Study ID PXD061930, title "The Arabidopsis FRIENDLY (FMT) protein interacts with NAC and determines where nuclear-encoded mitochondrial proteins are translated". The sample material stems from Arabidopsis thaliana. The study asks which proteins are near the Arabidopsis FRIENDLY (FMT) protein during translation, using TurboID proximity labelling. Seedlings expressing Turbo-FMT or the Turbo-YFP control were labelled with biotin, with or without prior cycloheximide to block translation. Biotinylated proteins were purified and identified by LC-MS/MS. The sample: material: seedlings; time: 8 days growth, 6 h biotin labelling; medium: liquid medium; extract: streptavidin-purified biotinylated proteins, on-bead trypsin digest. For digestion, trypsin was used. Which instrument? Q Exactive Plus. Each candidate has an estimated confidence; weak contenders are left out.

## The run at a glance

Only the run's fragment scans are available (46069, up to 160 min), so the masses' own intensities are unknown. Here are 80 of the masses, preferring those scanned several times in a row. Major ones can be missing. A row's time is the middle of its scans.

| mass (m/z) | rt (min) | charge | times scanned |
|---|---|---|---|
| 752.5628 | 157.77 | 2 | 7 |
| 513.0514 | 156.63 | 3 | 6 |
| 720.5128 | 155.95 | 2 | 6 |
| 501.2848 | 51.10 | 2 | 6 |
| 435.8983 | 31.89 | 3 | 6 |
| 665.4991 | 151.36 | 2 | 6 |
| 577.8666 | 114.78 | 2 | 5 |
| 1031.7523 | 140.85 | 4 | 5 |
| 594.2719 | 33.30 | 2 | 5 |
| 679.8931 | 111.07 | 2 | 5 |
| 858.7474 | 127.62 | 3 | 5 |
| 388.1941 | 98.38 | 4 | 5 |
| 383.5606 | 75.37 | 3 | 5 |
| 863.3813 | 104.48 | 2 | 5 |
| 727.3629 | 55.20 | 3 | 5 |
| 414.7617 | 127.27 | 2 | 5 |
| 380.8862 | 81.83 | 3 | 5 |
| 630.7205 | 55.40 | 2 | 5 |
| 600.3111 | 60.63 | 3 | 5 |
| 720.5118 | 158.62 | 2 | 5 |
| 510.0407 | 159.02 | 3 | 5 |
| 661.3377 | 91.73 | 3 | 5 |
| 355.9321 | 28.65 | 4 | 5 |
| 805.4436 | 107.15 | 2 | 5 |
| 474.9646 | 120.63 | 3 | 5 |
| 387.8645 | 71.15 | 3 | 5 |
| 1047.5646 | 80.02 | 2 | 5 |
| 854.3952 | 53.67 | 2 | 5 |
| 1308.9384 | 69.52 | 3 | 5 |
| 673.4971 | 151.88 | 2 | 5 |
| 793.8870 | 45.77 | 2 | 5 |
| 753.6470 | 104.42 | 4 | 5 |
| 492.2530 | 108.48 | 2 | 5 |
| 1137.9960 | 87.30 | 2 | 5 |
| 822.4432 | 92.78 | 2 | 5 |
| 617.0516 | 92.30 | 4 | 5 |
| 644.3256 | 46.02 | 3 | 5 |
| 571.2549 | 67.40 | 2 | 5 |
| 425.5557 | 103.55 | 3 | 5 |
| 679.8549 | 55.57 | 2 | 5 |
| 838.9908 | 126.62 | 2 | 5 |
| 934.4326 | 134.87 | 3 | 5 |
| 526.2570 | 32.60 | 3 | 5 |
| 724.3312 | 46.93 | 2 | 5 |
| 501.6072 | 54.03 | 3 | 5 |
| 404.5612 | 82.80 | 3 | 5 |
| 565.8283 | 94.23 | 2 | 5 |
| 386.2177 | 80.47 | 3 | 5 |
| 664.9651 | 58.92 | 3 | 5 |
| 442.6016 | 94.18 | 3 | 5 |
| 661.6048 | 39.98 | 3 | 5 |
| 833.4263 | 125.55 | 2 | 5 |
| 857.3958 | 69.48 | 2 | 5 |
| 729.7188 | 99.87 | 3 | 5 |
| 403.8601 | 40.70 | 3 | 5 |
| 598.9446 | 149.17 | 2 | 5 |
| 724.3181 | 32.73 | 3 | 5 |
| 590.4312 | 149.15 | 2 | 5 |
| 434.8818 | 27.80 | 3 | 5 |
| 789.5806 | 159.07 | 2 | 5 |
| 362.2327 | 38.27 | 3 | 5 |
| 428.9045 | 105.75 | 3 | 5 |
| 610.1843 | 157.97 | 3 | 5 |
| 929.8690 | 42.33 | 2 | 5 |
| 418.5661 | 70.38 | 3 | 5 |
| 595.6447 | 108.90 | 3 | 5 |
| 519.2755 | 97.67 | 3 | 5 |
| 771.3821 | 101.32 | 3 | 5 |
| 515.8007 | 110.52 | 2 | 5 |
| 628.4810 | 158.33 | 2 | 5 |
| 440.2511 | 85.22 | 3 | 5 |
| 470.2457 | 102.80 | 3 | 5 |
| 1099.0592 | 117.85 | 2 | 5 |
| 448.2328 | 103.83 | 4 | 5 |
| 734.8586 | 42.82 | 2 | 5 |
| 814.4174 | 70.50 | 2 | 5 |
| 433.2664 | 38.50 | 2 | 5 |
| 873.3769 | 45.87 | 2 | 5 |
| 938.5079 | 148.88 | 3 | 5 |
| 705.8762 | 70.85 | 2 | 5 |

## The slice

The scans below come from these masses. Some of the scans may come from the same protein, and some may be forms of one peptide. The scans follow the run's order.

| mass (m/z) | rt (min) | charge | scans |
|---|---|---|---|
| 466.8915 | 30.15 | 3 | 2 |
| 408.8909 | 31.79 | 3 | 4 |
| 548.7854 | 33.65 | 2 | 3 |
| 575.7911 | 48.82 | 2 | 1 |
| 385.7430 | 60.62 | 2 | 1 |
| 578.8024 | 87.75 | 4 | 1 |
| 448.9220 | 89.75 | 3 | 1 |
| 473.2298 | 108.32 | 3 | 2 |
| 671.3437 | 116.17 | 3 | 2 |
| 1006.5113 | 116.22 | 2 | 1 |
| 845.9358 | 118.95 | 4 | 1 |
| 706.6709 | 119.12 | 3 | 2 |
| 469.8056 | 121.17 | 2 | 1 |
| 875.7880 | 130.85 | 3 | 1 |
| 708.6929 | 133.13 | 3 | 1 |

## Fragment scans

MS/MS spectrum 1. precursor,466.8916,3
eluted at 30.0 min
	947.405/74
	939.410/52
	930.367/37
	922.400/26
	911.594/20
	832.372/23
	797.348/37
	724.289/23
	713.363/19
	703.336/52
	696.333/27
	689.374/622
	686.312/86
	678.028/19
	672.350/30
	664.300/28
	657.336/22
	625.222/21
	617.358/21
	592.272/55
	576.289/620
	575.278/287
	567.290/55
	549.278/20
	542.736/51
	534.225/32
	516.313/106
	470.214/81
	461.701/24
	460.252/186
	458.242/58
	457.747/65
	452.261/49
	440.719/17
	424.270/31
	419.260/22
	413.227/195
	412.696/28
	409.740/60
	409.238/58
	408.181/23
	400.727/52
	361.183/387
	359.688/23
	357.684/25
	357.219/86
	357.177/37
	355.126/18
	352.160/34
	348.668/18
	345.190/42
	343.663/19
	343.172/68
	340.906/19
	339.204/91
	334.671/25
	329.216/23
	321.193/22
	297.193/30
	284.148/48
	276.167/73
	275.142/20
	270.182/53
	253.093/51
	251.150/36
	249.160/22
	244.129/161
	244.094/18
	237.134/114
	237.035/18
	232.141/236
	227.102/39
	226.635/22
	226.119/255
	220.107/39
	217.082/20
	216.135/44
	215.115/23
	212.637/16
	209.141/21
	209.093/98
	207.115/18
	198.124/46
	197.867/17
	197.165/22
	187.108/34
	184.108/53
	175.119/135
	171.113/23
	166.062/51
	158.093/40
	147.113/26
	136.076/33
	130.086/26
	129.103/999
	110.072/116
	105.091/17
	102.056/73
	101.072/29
Assigned peaks:
175.119: y1 +R
232.141: y2 +G
361.183: y3 +E
460.252: y4 +V
575.278: y5 +D
703.336: y6 +Q
832.372: y7 +E
947.405: y8 +D
542.736: y9(2+) +H
592.272: y10(2+) +V
216.135: b2 +SK
452.261: b4 +VH
226.635: b4(2+)
567.290: b5 +D
284.148: b5(2+)
696.333: b6 +E
348.668: b6(2+)
412.696: b7(2+) +Q
939.410: b8 +D
470.214: b8(2+)
158.093: y1-NH3
215.115: y2-NH3
343.172: y3-H2O
686.312: y6-NH3
343.663: y6-NH3(2+)
408.181: y7-NH3(2+)
534.225: y9-NH3(2+)
198.124: b2-H2O
297.193: b3-H2O
549.278: b5-H2O
275.142: b5-H2O(2+)
922.400: b8-NH3
461.701: b8-NH3(2+)
424.270: a4
352.160: int. VHD
101.072: immonium Q
102.056: immonium E
110.072: immonium H
Sequence: SKVHDEQDVEGR
Assignment confidence: 99%
From: Major facilitator superfamily protein (MFS1, Q9SW40)
Probably co-isolated: DKLYHTR (2+), giving b2 244.129, y2 276.167, y3 413.227, y4 576.289, b5 657.336, y5 689.374

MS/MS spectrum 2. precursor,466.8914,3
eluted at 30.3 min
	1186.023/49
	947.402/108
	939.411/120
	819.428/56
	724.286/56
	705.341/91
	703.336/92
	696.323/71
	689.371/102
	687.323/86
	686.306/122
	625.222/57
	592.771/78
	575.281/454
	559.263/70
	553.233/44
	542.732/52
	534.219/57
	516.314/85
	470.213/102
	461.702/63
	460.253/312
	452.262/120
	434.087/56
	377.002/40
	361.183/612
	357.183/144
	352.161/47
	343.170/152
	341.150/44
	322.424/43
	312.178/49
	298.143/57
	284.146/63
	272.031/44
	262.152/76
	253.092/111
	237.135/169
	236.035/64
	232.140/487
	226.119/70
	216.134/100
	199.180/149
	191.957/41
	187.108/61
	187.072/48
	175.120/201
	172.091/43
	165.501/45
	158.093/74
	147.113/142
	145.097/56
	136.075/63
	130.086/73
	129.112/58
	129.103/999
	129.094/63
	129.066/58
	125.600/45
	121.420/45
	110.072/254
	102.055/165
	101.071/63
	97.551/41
Same precursor as scan 1 and at about the same time. Recurring here: that scan's y1, y2, y3, y4, y5, y6, y8 and y9(2+).
Assigned peaks:
175.120: y1 +R
232.140: y2 +G
361.183: y3 +E
460.253: y4 +V
575.281: y5 +D
703.336: y6 +Q
947.402: y8 +DE
542.732: y9(2+) +H
216.134: b2 +SK
452.262: b4 +VH
284.146: b5(2+) +D
696.323: b6 +E
939.411: b8 +QD
470.213: b8(2+)
158.093: y1-NH3
343.170: y3-H2O
172.091: y3-H2O(2+)
686.306: y6-NH3
534.219: y9-NH3(2+)
461.702: b8-NH3(2+)
187.072: int. EG
237.135: int. VH
253.092: int. HD
352.161: int. VHD
101.071: immonium Q
102.055: immonium E
110.072: immonium H
129.112: immonium R
Sequence: SKVHDEQDVEGR
Assignment confidence: 98%
From: Major facilitator superfamily protein (MFS1, Q9SW40)

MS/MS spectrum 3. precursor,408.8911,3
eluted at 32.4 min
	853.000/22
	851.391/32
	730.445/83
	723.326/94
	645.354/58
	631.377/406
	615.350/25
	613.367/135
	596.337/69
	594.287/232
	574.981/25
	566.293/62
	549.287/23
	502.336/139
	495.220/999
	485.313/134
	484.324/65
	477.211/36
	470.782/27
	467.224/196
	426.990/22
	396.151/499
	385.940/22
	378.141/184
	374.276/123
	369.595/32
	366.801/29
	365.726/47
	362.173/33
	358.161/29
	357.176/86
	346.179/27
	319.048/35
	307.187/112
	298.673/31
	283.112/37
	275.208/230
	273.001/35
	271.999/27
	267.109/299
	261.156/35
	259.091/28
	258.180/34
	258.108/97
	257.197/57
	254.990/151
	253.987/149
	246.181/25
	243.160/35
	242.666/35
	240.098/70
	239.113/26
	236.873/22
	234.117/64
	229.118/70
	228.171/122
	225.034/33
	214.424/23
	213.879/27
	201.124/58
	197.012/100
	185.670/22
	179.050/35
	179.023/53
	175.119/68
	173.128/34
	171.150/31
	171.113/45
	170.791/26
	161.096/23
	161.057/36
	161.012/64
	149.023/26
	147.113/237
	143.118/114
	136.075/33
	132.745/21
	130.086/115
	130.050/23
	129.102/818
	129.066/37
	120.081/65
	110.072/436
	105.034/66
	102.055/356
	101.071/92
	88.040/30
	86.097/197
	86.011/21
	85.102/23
Assigned peaks:
147.113: y1 +K
275.208: y2 +K
374.276: y3 +V
502.336: y4 +Q
631.377: y5 +E
730.445: y6 +V
365.726: y6(2+)
267.109: b2 +HE
396.151: b3 +E
495.220: b4 +V
594.287: b5 +V
723.326: b6 +E
362.173: b6(2+)
851.391: b7 +Q
129.102: y1-H2O
130.086: y1-NH3
257.197: y2-H2O
258.180: y2-NH3
484.324: y4-H2O
485.313: y4-NH3
243.160: y4-NH3(2+)
613.367: y5-H2O
307.187: y5-H2O(2+)
378.141: b3-H2O
477.211: b4-H2O
467.224: b8-NH3(2+)
239.113: a2
566.293: a5
201.124: int. EV-CO
228.171: int. VK
229.118: int. EV
240.098: int. EQ-H2O
258.108: int. EQ
259.091: int. EE
357.176: int. VEQ
358.161: int. EEV
101.071: immonium Q
102.055: immonium E
110.072: immonium H
Sequence: HEEVVEQVKK
Assignment confidence: 99%
From: Probable mitochondrial-processing peptidase subunit beta, mitochondrial (MPPbeta, Q42290)

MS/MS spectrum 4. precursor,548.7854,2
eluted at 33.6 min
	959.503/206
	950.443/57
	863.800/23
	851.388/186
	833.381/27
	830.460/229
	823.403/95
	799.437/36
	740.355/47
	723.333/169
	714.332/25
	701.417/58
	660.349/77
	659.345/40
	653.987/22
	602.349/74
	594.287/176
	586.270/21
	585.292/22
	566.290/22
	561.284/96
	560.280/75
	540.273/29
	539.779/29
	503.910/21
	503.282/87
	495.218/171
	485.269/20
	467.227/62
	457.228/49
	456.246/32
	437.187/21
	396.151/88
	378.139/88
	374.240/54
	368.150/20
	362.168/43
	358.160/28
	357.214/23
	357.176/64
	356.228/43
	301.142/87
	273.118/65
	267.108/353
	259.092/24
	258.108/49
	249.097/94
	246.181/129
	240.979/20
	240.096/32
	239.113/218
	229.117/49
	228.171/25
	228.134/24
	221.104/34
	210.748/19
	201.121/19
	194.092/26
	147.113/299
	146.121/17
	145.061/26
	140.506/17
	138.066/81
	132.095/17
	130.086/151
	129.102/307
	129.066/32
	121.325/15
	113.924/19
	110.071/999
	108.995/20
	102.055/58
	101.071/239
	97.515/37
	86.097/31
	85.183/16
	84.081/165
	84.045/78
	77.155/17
Relative to scan 3, the neutral mass is about 128.10 Da lighter. Recurring here: that scan's b2, b3, b4, b5, b6, b6(2+), b7 and y1. Moved by the same mass: scan 3's y3 to 246.181 (y2 here), y4 to 374.240 (y3 here), y5 to 503.282 (y4 here), y6 to 602.349 (y5 here).
Assigned peaks:
147.113: y1 +K
246.181: y2 +V
374.240: y3 +Q
503.282: y4 +E
602.349: y5 +V
701.417: y6 +V
830.460: y7 +E
959.503: y8 +E
267.108: b2 +HE
396.151: b3 +E
495.218: b4 +V
594.287: b5 +V
723.333: b6 +E
362.168: b6(2+)
851.388: b7 +Q
129.102: y1-H2O
130.086: y1-NH3
228.171: y2-H2O
356.228: y3-H2O
357.214: y3-NH3
485.269: y4-H2O
249.097: b2-H2O
378.139: b3-H2O
833.381: b7-H2O
239.113: a2
467.227: a4
566.290: a5
539.779: parent-H2O(2+)
540.273: parent-NH3(2+)
228.134: int. QV
229.117: int. EV
240.096: int. EQ-H2O
258.108: int. EQ
259.092: int. EE
357.176: int. VEQ
358.160: int. EEV
456.246: int. VVEQ
457.228: int. EEVV
84.045: immonium E-H2O
84.081: immonium K-NH3
101.071: immonium Q
102.055: immonium E
110.071: immonium H
Sequence: HEEVVEQVK
Assignment confidence: 99%
From: Probable mitochondrial-processing peptidase subunit beta, mitochondrial (MPPbeta, Q42290)

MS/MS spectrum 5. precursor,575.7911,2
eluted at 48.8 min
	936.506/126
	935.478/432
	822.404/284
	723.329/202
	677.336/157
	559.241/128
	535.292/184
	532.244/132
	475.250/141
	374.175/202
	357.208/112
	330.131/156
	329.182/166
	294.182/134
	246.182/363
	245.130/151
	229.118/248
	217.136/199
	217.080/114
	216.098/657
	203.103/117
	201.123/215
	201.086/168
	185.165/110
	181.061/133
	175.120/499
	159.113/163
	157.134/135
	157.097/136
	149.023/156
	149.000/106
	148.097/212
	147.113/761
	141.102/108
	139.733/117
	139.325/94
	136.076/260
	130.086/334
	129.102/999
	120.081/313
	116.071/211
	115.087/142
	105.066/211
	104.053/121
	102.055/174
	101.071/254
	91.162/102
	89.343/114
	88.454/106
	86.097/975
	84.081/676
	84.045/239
Assigned peaks:
147.113: y1 +K
723.329: y6
822.404: y7 +V
935.478: y8 +L
216.098: b2 +SQ
329.182: b3 +L
129.102: y1-H2O
130.086: y1-NH3
84.045: immonium E-H2O
84.081: immonium K-NH3
86.097: immonium L/I
101.071: immonium Q
102.055: immonium E
104.053: immonium M
Sequence: SQLVTSQEMK
Assignment confidence: 60%
From: Protein BCCIP homolog (At2g44510, O64885), if the peptide is right

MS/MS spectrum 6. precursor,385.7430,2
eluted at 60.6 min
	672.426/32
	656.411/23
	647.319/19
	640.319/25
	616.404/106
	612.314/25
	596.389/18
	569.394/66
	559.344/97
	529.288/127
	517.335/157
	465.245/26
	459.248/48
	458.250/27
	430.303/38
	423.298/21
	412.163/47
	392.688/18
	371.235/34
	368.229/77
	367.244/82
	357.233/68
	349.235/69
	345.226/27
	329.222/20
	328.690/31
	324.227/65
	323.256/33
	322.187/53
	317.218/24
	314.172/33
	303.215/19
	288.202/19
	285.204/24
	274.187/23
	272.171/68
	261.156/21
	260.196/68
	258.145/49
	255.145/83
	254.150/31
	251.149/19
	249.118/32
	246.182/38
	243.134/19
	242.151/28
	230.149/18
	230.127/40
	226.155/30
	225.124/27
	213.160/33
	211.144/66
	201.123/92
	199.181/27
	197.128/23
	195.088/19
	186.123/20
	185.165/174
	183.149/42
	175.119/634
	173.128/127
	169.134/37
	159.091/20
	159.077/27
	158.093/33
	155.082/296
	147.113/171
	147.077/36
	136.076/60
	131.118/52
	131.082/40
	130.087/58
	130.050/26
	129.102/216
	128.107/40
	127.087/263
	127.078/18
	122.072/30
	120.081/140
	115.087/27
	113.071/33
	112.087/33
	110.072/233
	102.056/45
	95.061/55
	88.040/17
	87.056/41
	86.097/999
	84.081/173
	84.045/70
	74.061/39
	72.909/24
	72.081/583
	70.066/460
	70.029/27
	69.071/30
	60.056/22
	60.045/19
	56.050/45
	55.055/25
Assigned peaks:
147.113: y1 +K
260.196: y2 +L
430.303: y4 +GI
517.335: y5 +S
616.404: y6 +V
357.233: y7(2+) +P
155.082: b2 +GP
254.150: b3 +V
129.102: y1-H2O
130.087: y1-NH3
127.087: a2
226.155: a3
169.134: int. PV-CO
197.128: int. PV
258.145: int. SGI
60.045: immonium S
70.066: immonium P
72.081: immonium V
84.081: immonium K-NH3
86.097: immonium L/I
Sequence: GPVSGILK
Assignment confidence: 98%
From: Major facilitator superfamily protein (MFS1, Q9SW40)

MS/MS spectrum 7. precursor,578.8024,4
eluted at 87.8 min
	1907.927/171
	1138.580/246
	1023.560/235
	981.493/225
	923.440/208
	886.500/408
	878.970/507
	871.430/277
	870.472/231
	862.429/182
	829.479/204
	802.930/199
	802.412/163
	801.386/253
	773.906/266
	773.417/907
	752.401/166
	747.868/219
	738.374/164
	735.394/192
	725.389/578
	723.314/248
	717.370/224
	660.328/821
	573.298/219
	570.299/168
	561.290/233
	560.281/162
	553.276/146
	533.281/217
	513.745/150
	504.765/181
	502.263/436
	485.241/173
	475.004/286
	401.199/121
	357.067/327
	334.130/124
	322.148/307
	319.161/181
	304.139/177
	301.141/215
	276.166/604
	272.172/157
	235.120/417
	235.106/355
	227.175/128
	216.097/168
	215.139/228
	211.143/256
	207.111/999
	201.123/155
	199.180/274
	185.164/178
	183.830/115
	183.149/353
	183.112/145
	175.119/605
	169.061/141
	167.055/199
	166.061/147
Assigned peaks:
175.119: y1 +R
276.166: y2 +T
502.263: y4 +PE
573.298: y5 +A
660.328: y6 +S
773.417: y7 +L
886.500: y8 +I
1023.560: y9 +H
1138.580: y10 +N(deam)
717.370: y13(2+) +ASH
773.906: y14(2+) +L
878.970: y16(2+) +PI
235.106: b2 +YA
485.241: y4-NH3
561.290: y10-NH3(2+)
207.111: a2
183.112: int. LS-H2O
183.149: int. PI-CO
199.180: int. IL-CO
201.123: int. LS
211.143: int. PI
227.175: int. IL
235.120: int. PH
304.139: int. SPH-H2O
322.148: int. SPH
Sequence: YASPHPILASHN(deam)HILSAPETR
Assignment confidence: 98%
From: Probable mitochondrial-processing peptidase subunit beta, mitochondrial (MPPbeta, Q42290)

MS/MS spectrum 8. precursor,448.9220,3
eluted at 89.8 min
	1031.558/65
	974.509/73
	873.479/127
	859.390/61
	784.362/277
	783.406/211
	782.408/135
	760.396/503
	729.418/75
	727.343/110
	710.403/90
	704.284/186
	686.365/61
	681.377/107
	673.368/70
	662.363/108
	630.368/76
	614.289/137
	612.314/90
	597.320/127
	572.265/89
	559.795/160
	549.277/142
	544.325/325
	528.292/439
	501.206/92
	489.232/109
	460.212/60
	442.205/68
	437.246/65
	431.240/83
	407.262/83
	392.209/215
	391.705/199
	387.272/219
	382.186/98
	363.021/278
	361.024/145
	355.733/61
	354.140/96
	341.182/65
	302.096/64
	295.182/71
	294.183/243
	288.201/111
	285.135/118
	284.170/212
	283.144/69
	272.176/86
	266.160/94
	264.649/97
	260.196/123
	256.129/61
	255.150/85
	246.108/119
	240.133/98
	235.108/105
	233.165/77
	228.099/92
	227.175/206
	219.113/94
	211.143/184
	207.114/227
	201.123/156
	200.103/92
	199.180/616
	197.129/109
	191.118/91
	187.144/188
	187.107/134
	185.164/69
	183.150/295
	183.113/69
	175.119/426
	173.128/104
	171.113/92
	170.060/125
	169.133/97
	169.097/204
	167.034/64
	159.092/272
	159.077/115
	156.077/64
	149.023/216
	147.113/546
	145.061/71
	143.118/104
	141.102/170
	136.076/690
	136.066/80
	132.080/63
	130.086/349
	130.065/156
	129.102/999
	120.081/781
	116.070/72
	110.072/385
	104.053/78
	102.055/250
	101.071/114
Assigned peaks:
147.113: y1 +K
260.196: y2 +I
407.262: y3 +F
544.325: y4 +H
673.368: y5 +E
760.396: y6 +S
873.479: y7 +I
437.246: y7(2+)
1031.558: y9 +GT
559.795: y10(2+) +S
227.175: b2 +IL
129.102: y1-H2O
130.086: y1-NH3
199.180: a2
228.099: int. SGT-H2O
246.108: int. SGT
354.140: int. SEH
501.206: int. SEHF
102.055: immonium E
110.072: immonium H
120.081: immonium F
Sequence: ILSGTISEHFIK
Assignment confidence: 99%
From: Major facilitator superfamily protein (MFS1, Q9SW40)

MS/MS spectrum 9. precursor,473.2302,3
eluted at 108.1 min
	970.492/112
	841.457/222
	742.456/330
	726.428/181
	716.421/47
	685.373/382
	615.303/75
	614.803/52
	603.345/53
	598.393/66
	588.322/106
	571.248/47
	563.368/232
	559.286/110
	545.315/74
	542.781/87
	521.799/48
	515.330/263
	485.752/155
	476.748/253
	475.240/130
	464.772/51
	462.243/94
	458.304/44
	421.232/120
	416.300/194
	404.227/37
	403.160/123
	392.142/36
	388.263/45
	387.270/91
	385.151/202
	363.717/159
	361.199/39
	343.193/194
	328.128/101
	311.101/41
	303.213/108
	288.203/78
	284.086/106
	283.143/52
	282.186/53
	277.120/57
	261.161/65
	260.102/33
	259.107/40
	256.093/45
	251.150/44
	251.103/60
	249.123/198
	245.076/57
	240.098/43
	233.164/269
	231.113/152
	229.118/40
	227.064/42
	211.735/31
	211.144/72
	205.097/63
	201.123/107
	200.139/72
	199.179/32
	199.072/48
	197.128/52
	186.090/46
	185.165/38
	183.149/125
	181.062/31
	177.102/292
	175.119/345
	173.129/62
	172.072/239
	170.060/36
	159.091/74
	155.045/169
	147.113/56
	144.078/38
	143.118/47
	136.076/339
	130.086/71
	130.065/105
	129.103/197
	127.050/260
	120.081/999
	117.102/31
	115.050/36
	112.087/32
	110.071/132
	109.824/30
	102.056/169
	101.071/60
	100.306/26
Assigned peaks:
175.119: y1 +R
303.213: y2 +K
416.300: y3 +L
563.368: y4 +F
282.186: y4(2+)
726.428: y5 +Y
363.717: y5(2+)
841.457: y6 +D
421.232: y6(2+)
970.492: y7 +E
485.752: y7(2+)
559.286: y8(2+) +F
172.072: b2 +GN
200.139: y3-NH3(2+)
476.748: y7-H2O(2+)
614.803: y9-H2O(2+)
155.045: b2-NH3
284.086: b3-NH3
144.078: a2
227.064: int. ED-H2O
233.164: int. FL-CO
245.076: int. ED
249.123: int. EF-CO
259.107: int. EF-H2O
261.161: int. FL
277.120: int. EF
392.142: int. FED
102.056: immonium E
112.087: immonium R-NH3
120.081: immonium F
136.076: immonium Y
615.303: y9-H2O(2+) 13C
Sequence: GNEFEDYFLKR
Assignment confidence: 99%
From: DEAD-box ATP-dependent RNA helicase 6 (RH6, Q94BV4) (or a close relative)

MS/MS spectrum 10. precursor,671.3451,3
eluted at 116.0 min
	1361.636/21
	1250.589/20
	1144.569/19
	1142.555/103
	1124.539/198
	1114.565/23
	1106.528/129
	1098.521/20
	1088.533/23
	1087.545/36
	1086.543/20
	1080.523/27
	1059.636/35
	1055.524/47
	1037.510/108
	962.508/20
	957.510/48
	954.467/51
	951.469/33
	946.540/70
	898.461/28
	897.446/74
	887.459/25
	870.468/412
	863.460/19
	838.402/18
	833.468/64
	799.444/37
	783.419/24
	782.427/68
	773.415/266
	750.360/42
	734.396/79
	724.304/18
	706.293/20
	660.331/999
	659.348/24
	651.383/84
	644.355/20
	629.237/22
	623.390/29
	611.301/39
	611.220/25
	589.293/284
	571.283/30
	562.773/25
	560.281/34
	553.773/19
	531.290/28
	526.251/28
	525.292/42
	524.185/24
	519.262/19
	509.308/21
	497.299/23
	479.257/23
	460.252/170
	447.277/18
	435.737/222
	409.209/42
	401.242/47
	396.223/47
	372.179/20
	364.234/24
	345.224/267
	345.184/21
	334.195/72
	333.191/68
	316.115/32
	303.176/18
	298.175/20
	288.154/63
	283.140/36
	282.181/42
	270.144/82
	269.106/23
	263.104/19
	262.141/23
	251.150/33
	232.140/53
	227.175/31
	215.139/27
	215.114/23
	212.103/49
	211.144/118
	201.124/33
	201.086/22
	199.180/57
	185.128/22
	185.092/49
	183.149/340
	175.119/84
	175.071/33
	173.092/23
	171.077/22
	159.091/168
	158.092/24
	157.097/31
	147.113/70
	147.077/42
Assigned peaks:
175.119: y1 +R
232.140: y2 +G
345.224: y3 +I
460.252: y4 +D
589.293: y5 +E
660.331: y6 +A
773.415: y7 +I
870.468: y8 +P
435.737: y8(2+)
957.510: y9 +S
479.257: y9(2+)
1361.636: y13
175.071: b2 +SS
288.154: b3 +L
401.242: b4 +L
651.383: b6 +LH
782.427: b7 +M
897.446: b8 +D
954.467: b9 +G
1055.524: b10 +T
1142.555: b11 +S
158.092: y1-NH3
215.114: y2-NH3
571.283: y5-H2O
270.144: b3-H2O
1037.510: b10-H2O
519.262: b10-H2O(2+)
1124.539: b11-H2O
562.773: b11-H2O(2+)
611.301: b12-H2O(2+)
147.077: a2
623.390: a6
157.097: int. SP-CO
173.092: int. AE-CO
183.149: int. PI-CO
185.092: int. SP
185.128: int. IA
199.180: int. LL-CO
201.086: int. AE
201.124: int. SL
211.144: int. PI
227.175: int. LL
251.150: int. LH
269.106: int. HM
282.181: int. PIA
298.175: int. SPI
316.115: int. AED
364.234: int. LLH
526.251: int. PIAED
Sequence: SSLLLHMDGTSPIAEDIGR
Assignment confidence: 99%
From: Probable mitochondrial-processing peptidase subunit beta, mitochondrial (MPPbeta, Q42290)

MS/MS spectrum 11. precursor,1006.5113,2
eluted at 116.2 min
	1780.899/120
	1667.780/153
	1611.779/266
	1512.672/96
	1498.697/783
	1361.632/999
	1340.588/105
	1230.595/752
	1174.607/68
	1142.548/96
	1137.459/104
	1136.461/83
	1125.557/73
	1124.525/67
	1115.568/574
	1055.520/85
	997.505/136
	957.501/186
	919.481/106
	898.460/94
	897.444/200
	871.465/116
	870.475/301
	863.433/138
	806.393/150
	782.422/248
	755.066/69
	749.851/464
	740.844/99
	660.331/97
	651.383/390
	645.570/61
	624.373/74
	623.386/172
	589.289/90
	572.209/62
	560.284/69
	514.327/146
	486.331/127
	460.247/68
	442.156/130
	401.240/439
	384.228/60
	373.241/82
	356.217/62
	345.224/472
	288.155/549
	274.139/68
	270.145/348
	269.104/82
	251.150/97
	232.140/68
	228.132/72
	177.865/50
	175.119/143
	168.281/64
The same neutral mass as scan 10, at another charge and at about the same time. Shared peaks include scan 10's y2, y3, y4, y5, y6, y8, y9 and y13.
Assigned peaks:
175.119: y1 +R
232.140: y2 +G
345.224: y3 +I
460.247: y4 +D
589.289: y5 +E
660.331: y6 +A
870.475: y8 +PI
957.501: y9 +S
1115.568: y11 +GT
1230.595: y12 +D
1361.632: y13 +M
1498.697: y14 +H
749.851: y14(2+)
1611.779: y15 +L
806.393: y15(2+)
919.481: y17(2+) +LL
288.155: b3 +SSL
401.240: b4 +L
514.327: b5 +L
651.383: b6 +H
782.422: b7 +M
897.444: b8 +D
1055.520: b10 +GT
1142.548: b11 +S
1667.780: b16
740.844: y14-H2O(2+)
270.145: b3-H2O
486.331: a5
623.386: a6
997.505: parent-H2O(2+)
251.150: int. LH
269.104: int. HM
Sequence: SSLLLHMDGTSPIAEDIGR
Assignment confidence: 99%
From: Probable mitochondrial-processing peptidase subunit beta, mitochondrial (MPPbeta, Q42290)

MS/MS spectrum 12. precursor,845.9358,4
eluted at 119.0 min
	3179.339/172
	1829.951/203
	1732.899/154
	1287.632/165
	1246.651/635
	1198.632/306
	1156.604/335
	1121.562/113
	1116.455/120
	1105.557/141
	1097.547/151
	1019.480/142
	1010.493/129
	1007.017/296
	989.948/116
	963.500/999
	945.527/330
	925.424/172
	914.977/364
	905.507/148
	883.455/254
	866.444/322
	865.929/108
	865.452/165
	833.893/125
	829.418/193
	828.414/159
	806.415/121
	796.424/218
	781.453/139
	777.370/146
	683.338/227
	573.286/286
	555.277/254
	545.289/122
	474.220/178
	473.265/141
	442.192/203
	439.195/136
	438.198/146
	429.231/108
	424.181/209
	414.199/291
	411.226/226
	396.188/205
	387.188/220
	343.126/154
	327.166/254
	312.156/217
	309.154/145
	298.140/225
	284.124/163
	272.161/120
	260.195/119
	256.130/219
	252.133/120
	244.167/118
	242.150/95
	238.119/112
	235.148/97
Assigned peaks:
260.195: y2 +IK
781.453: y7
1156.604: y10 +PYD
1287.632: y11 +M
866.444: y15(2+)
914.977: y16(2+) +P
963.500: y17(2+) +P
1007.017: y18(2+) +S
806.415: y31(4+)
272.161: b3 +SAI
387.188: b4 +D
474.220: b5 +S
573.286: b6 +V
828.414: b9 +PAS
555.277: b6-H2O
244.167: a3
545.289: a6
238.119: int. PAS-H2O
256.130: int. PAS
327.166: int. PASA
414.199: int. PASAS
Sequence: SAIDSVPASASPTALSPPPPHLMPYDHAAEIIK
Assignment confidence: 90%
From: Probable mitochondrial-processing peptidase subunit beta, mitochondrial (MPPbeta, Q42290)

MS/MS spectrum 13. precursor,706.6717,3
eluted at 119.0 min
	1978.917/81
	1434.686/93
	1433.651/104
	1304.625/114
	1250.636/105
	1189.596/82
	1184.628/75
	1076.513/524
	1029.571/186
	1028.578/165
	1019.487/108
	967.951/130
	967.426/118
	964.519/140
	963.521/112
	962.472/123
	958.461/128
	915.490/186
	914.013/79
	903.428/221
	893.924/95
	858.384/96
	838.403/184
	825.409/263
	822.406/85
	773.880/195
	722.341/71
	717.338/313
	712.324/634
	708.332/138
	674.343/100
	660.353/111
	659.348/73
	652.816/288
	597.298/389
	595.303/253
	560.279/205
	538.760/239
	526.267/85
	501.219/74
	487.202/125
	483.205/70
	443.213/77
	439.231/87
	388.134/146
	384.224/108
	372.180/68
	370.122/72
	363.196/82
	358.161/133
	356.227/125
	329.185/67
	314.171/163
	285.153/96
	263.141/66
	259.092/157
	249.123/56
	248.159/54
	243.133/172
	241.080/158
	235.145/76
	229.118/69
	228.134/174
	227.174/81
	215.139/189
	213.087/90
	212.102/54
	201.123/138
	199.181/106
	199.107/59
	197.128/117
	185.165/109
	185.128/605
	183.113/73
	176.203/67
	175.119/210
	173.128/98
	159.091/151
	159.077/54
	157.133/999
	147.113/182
Assigned peaks:
175.119: y1 +R
363.196: y3 +TS
526.267: y4 +Y
597.298: y5 +A
712.324: y6 +N(deam)
825.409: y7 +L
962.472: y8 +H
1019.487: y9 +G
1076.513: y10 +G
538.760: y10(2+)
1189.596: y11 +I
595.303: y11(2+)
1304.625: y12 +D
652.816: y12(2+)
1433.651: y13 +E
717.338: y13(2+)
773.880: y14(2+) +I
838.403: y15(2+) +E
185.128: b2 +AL
314.171: b3 +E
443.213: b4 +E
708.332: y13-H2O(2+)
893.924: y16-H2O(2+)
157.133: a2
201.123: int. DI-CO
215.139: int. LE-CO
228.134: int. IGG
229.118: int. DI
241.080: int. EE-H2O
243.133: int. LE
259.092: int. EE
358.161: int. IED
370.122: int. EEE-H2O
388.134: int. EEE
487.202: int. EIED
501.219: int. LEEE
Sequence: ALEEEIEDIGGHLN(deam)AYTSR
Assignment confidence: 99%
From: Probable mitochondrial-processing peptidase subunit beta, mitochondrial (MPPbeta, Q42290)

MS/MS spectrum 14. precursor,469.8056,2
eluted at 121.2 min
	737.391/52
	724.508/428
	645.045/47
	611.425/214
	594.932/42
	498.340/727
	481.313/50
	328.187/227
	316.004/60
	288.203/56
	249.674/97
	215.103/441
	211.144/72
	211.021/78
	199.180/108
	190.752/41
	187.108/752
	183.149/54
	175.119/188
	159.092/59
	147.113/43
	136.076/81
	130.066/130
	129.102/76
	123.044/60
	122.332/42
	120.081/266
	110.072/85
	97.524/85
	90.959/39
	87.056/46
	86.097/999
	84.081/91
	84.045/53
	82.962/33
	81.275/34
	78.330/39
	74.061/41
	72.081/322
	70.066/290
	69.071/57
Assigned peaks:
175.119: y1 +R
288.203: y2 +I
498.340: y4 +PL
249.674: y4(2+)
611.425: y5 +L
724.508: y6 +L
215.103: b2 +DV
328.187: b3 +L
481.313: y4-NH3
187.108: a2
183.149: int. LP-CO
211.144: int. LP
70.066: immonium P
72.081: immonium V
86.097: immonium L/I
Sequence: DVLLPLIR
Assignment confidence: 98%
From: hypothetical protein (AT9943_LOCUS4640, A0A7G2E431)

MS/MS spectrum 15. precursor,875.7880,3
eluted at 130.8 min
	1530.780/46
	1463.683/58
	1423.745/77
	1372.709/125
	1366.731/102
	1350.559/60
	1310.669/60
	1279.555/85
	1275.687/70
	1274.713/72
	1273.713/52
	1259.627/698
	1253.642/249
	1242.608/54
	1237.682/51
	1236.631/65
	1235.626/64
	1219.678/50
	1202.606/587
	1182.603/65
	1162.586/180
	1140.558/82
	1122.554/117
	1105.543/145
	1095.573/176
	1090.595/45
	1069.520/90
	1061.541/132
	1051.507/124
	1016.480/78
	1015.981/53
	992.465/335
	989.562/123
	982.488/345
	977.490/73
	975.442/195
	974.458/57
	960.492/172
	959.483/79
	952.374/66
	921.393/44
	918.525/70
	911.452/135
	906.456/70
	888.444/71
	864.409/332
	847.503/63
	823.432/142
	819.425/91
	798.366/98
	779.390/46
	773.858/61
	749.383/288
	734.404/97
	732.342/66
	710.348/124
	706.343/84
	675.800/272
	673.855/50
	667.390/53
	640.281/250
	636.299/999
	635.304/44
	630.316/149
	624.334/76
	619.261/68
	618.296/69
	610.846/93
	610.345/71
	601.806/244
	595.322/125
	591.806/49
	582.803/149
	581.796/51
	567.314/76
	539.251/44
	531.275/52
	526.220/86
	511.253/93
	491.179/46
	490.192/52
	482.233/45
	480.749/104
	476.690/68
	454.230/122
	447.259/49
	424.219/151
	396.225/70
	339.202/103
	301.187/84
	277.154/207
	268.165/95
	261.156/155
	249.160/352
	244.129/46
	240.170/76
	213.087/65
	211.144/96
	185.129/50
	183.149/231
Assigned peaks:
261.156: y2 +NK
424.219: y3 +Y
539.251: y4 +D
636.299: y5 +P
749.383: y6 +L
864.409: y7 +D
992.465: y8 +Q
1105.543: y9 +I
1202.606: y10 +P
601.806: y10(2+)
1259.627: y11 +G
630.316: y11(2+)
1372.709: y12 +I
1530.780: y14 +SA
277.154: b2 +YI
798.366: b6
911.452: b7 +I
982.488: b8 +A
1095.573: b9 +I
1182.603: b10 +S
591.806: b10(2+)
1253.642: b11 +A
1366.731: b12 +I
1423.745: b13 +G
244.129: y2-NH3
974.458: y8-H2O
975.442: y8-NH3
1242.608: y11-NH3
582.803: b10-H2O(2+)
1235.626: b11-H2O
249.160: a2
183.149: int. PI-CO
185.129: int. IA
211.144: int. PI
213.087: int. PD
268.165: int. IGP
339.202: int. PIQ
396.225: int. GPIQ
454.230: int. PIQD
490.192: int. PDYN
567.314: int. PIQDL
1236.631: b11-H2O 13C
Sequence: YIYDKDIAISAIGPIQDLPDYNK
Assignment confidence: 99%
From: Probable mitochondrial-processing peptidase subunit beta, mitochondrial (MPPbeta, Q42290)
Probably co-isolated: RPVVNLGGETLTIGQVAAISTVGGSVK (3+), giving y5 447.259, y8 734.404, y10 918.525, y11 989.562, b12 1237.682, y14 1273.713

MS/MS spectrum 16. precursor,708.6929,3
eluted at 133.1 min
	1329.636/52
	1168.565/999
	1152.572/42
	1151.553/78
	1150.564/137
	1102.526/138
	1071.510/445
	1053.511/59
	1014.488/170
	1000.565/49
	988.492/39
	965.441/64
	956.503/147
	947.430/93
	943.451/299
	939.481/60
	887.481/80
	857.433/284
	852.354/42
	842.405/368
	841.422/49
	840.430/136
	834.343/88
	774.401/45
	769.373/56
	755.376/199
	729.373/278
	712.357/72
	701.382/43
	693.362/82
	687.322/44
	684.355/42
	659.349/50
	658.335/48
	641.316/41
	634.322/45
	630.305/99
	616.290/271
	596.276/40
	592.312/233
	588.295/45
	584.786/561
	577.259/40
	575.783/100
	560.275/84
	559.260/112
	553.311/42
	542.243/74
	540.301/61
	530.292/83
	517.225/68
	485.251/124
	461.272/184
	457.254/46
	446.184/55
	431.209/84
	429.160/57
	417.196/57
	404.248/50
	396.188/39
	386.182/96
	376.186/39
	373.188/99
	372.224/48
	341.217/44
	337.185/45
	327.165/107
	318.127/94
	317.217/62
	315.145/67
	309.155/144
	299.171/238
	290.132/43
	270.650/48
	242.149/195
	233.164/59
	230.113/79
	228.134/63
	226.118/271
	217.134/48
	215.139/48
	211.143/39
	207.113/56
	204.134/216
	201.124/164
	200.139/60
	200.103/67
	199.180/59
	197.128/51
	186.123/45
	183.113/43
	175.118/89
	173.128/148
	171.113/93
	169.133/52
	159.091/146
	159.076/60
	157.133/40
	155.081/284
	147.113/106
Assigned peaks:
147.113: y1 +K
204.134: y2 +G
317.217: y3 +I
404.248: y4 +S
461.272: y5 +G
592.312: y6 +M
755.376: y7 +Y
842.405: y8 +S
943.451: y9 +T
1014.488: y10 +A
1071.510: y11 +G
1168.565: y12 +P
584.786: y12(2+)
634.322: y13(2+) +V
171.113: b2 +VA
299.171: b3 +Q
485.251: b4 +W
616.290: b5 +M
729.373: b6 +L
857.433: b7 +Q
956.503: b8 +V
186.123: y2-H2O
1053.511: y11-H2O
1150.564: y12-H2O
575.783: y12-H2O(2+)
939.481: b8-NH3
457.254: a4
588.295: a5
701.382: a6
155.081: int. PG
169.133: int. VP-CO
173.128: int. SI-CO
183.113: int. SI-H2O
197.128: int. VP
200.103: int. AQ
200.139: int. QV-CO
201.124: int. SI
226.118: int. PGA
228.134: int. QV
230.113: int. GAT
242.149: int. LQ
290.132: int. WM-CO
315.145: int. QW
318.127: int. WM
327.165: int. PGAT
341.217: int. LQV
373.188: int. MLQ
386.182: int. AQW
431.209: int. WML
446.184: int. QWM
517.225: int. AQWM
577.259: int. PGATSY
159.091: immonium W
Sequence: VAQWMLQVPGATSYMGSIGK
Assignment confidence: 99%
From: Adenosine kinase 1 (ADK1, Q9SF85)

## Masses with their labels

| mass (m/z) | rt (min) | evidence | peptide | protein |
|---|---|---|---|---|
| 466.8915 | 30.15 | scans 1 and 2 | SKVHDEQDVEGR | MFS1 |
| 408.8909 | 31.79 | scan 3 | HEEVVEQVKK | MPPbeta |
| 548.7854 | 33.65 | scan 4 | HEEVVEQVK | MPPbeta |
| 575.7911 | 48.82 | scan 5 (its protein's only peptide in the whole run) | SQLVTSQEMK (uncertain) | At2g44510, if the peptide is right (rests on one peptide) |
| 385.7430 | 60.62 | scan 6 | GPVSGILK | MFS1 |
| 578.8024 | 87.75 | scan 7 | YASPHPILASHN(deam)HILSAPETR | MPPbeta |
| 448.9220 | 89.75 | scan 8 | ILSGTISEHFIK | MFS1 |
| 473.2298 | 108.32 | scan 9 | GNEFEDYFLKR | RH6 (or a close relative) |
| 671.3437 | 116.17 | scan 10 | SSLLLHMDGTSPIAEDIGR | MPPbeta |
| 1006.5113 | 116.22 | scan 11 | SSLLLHMDGTSPIAEDIGR | MPPbeta |
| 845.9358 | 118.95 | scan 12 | SAIDSVPASASPTALSPPPPHLMPYDHAAEIIK | MPPbeta |
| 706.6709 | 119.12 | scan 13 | ALEEEIEDIGGHLN(deam)AYTSR | MPPbeta |
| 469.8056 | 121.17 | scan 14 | DVLLPLIR | hypothetical protein (A0A7G2E431) |
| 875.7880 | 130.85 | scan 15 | YIYDKDIAISAIGPIQDLPDYNK | MPPbeta |
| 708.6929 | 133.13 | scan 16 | VAQWMLQVPGATSYMGSIGK | ADK1 |

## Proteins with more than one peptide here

- Scans 1, 2, 6 and 8: 3 peptides of Major facilitator superfamily protein (MFS1, Q9SW40). These scans cover residues 145-152, 268-279 and 400-411 of its 567 residues.
- Scans 3, 4, 7, 10, 11, 12, 13 and 15: 7 peptides of Probable mitochondrial-processing peptidase subunit beta, mitochondrial (MPPbeta, Q42290). These scans cover residues 30-62, 78-98, 158-176, 289-298, 448-466 and 499-521 of its 531 residues.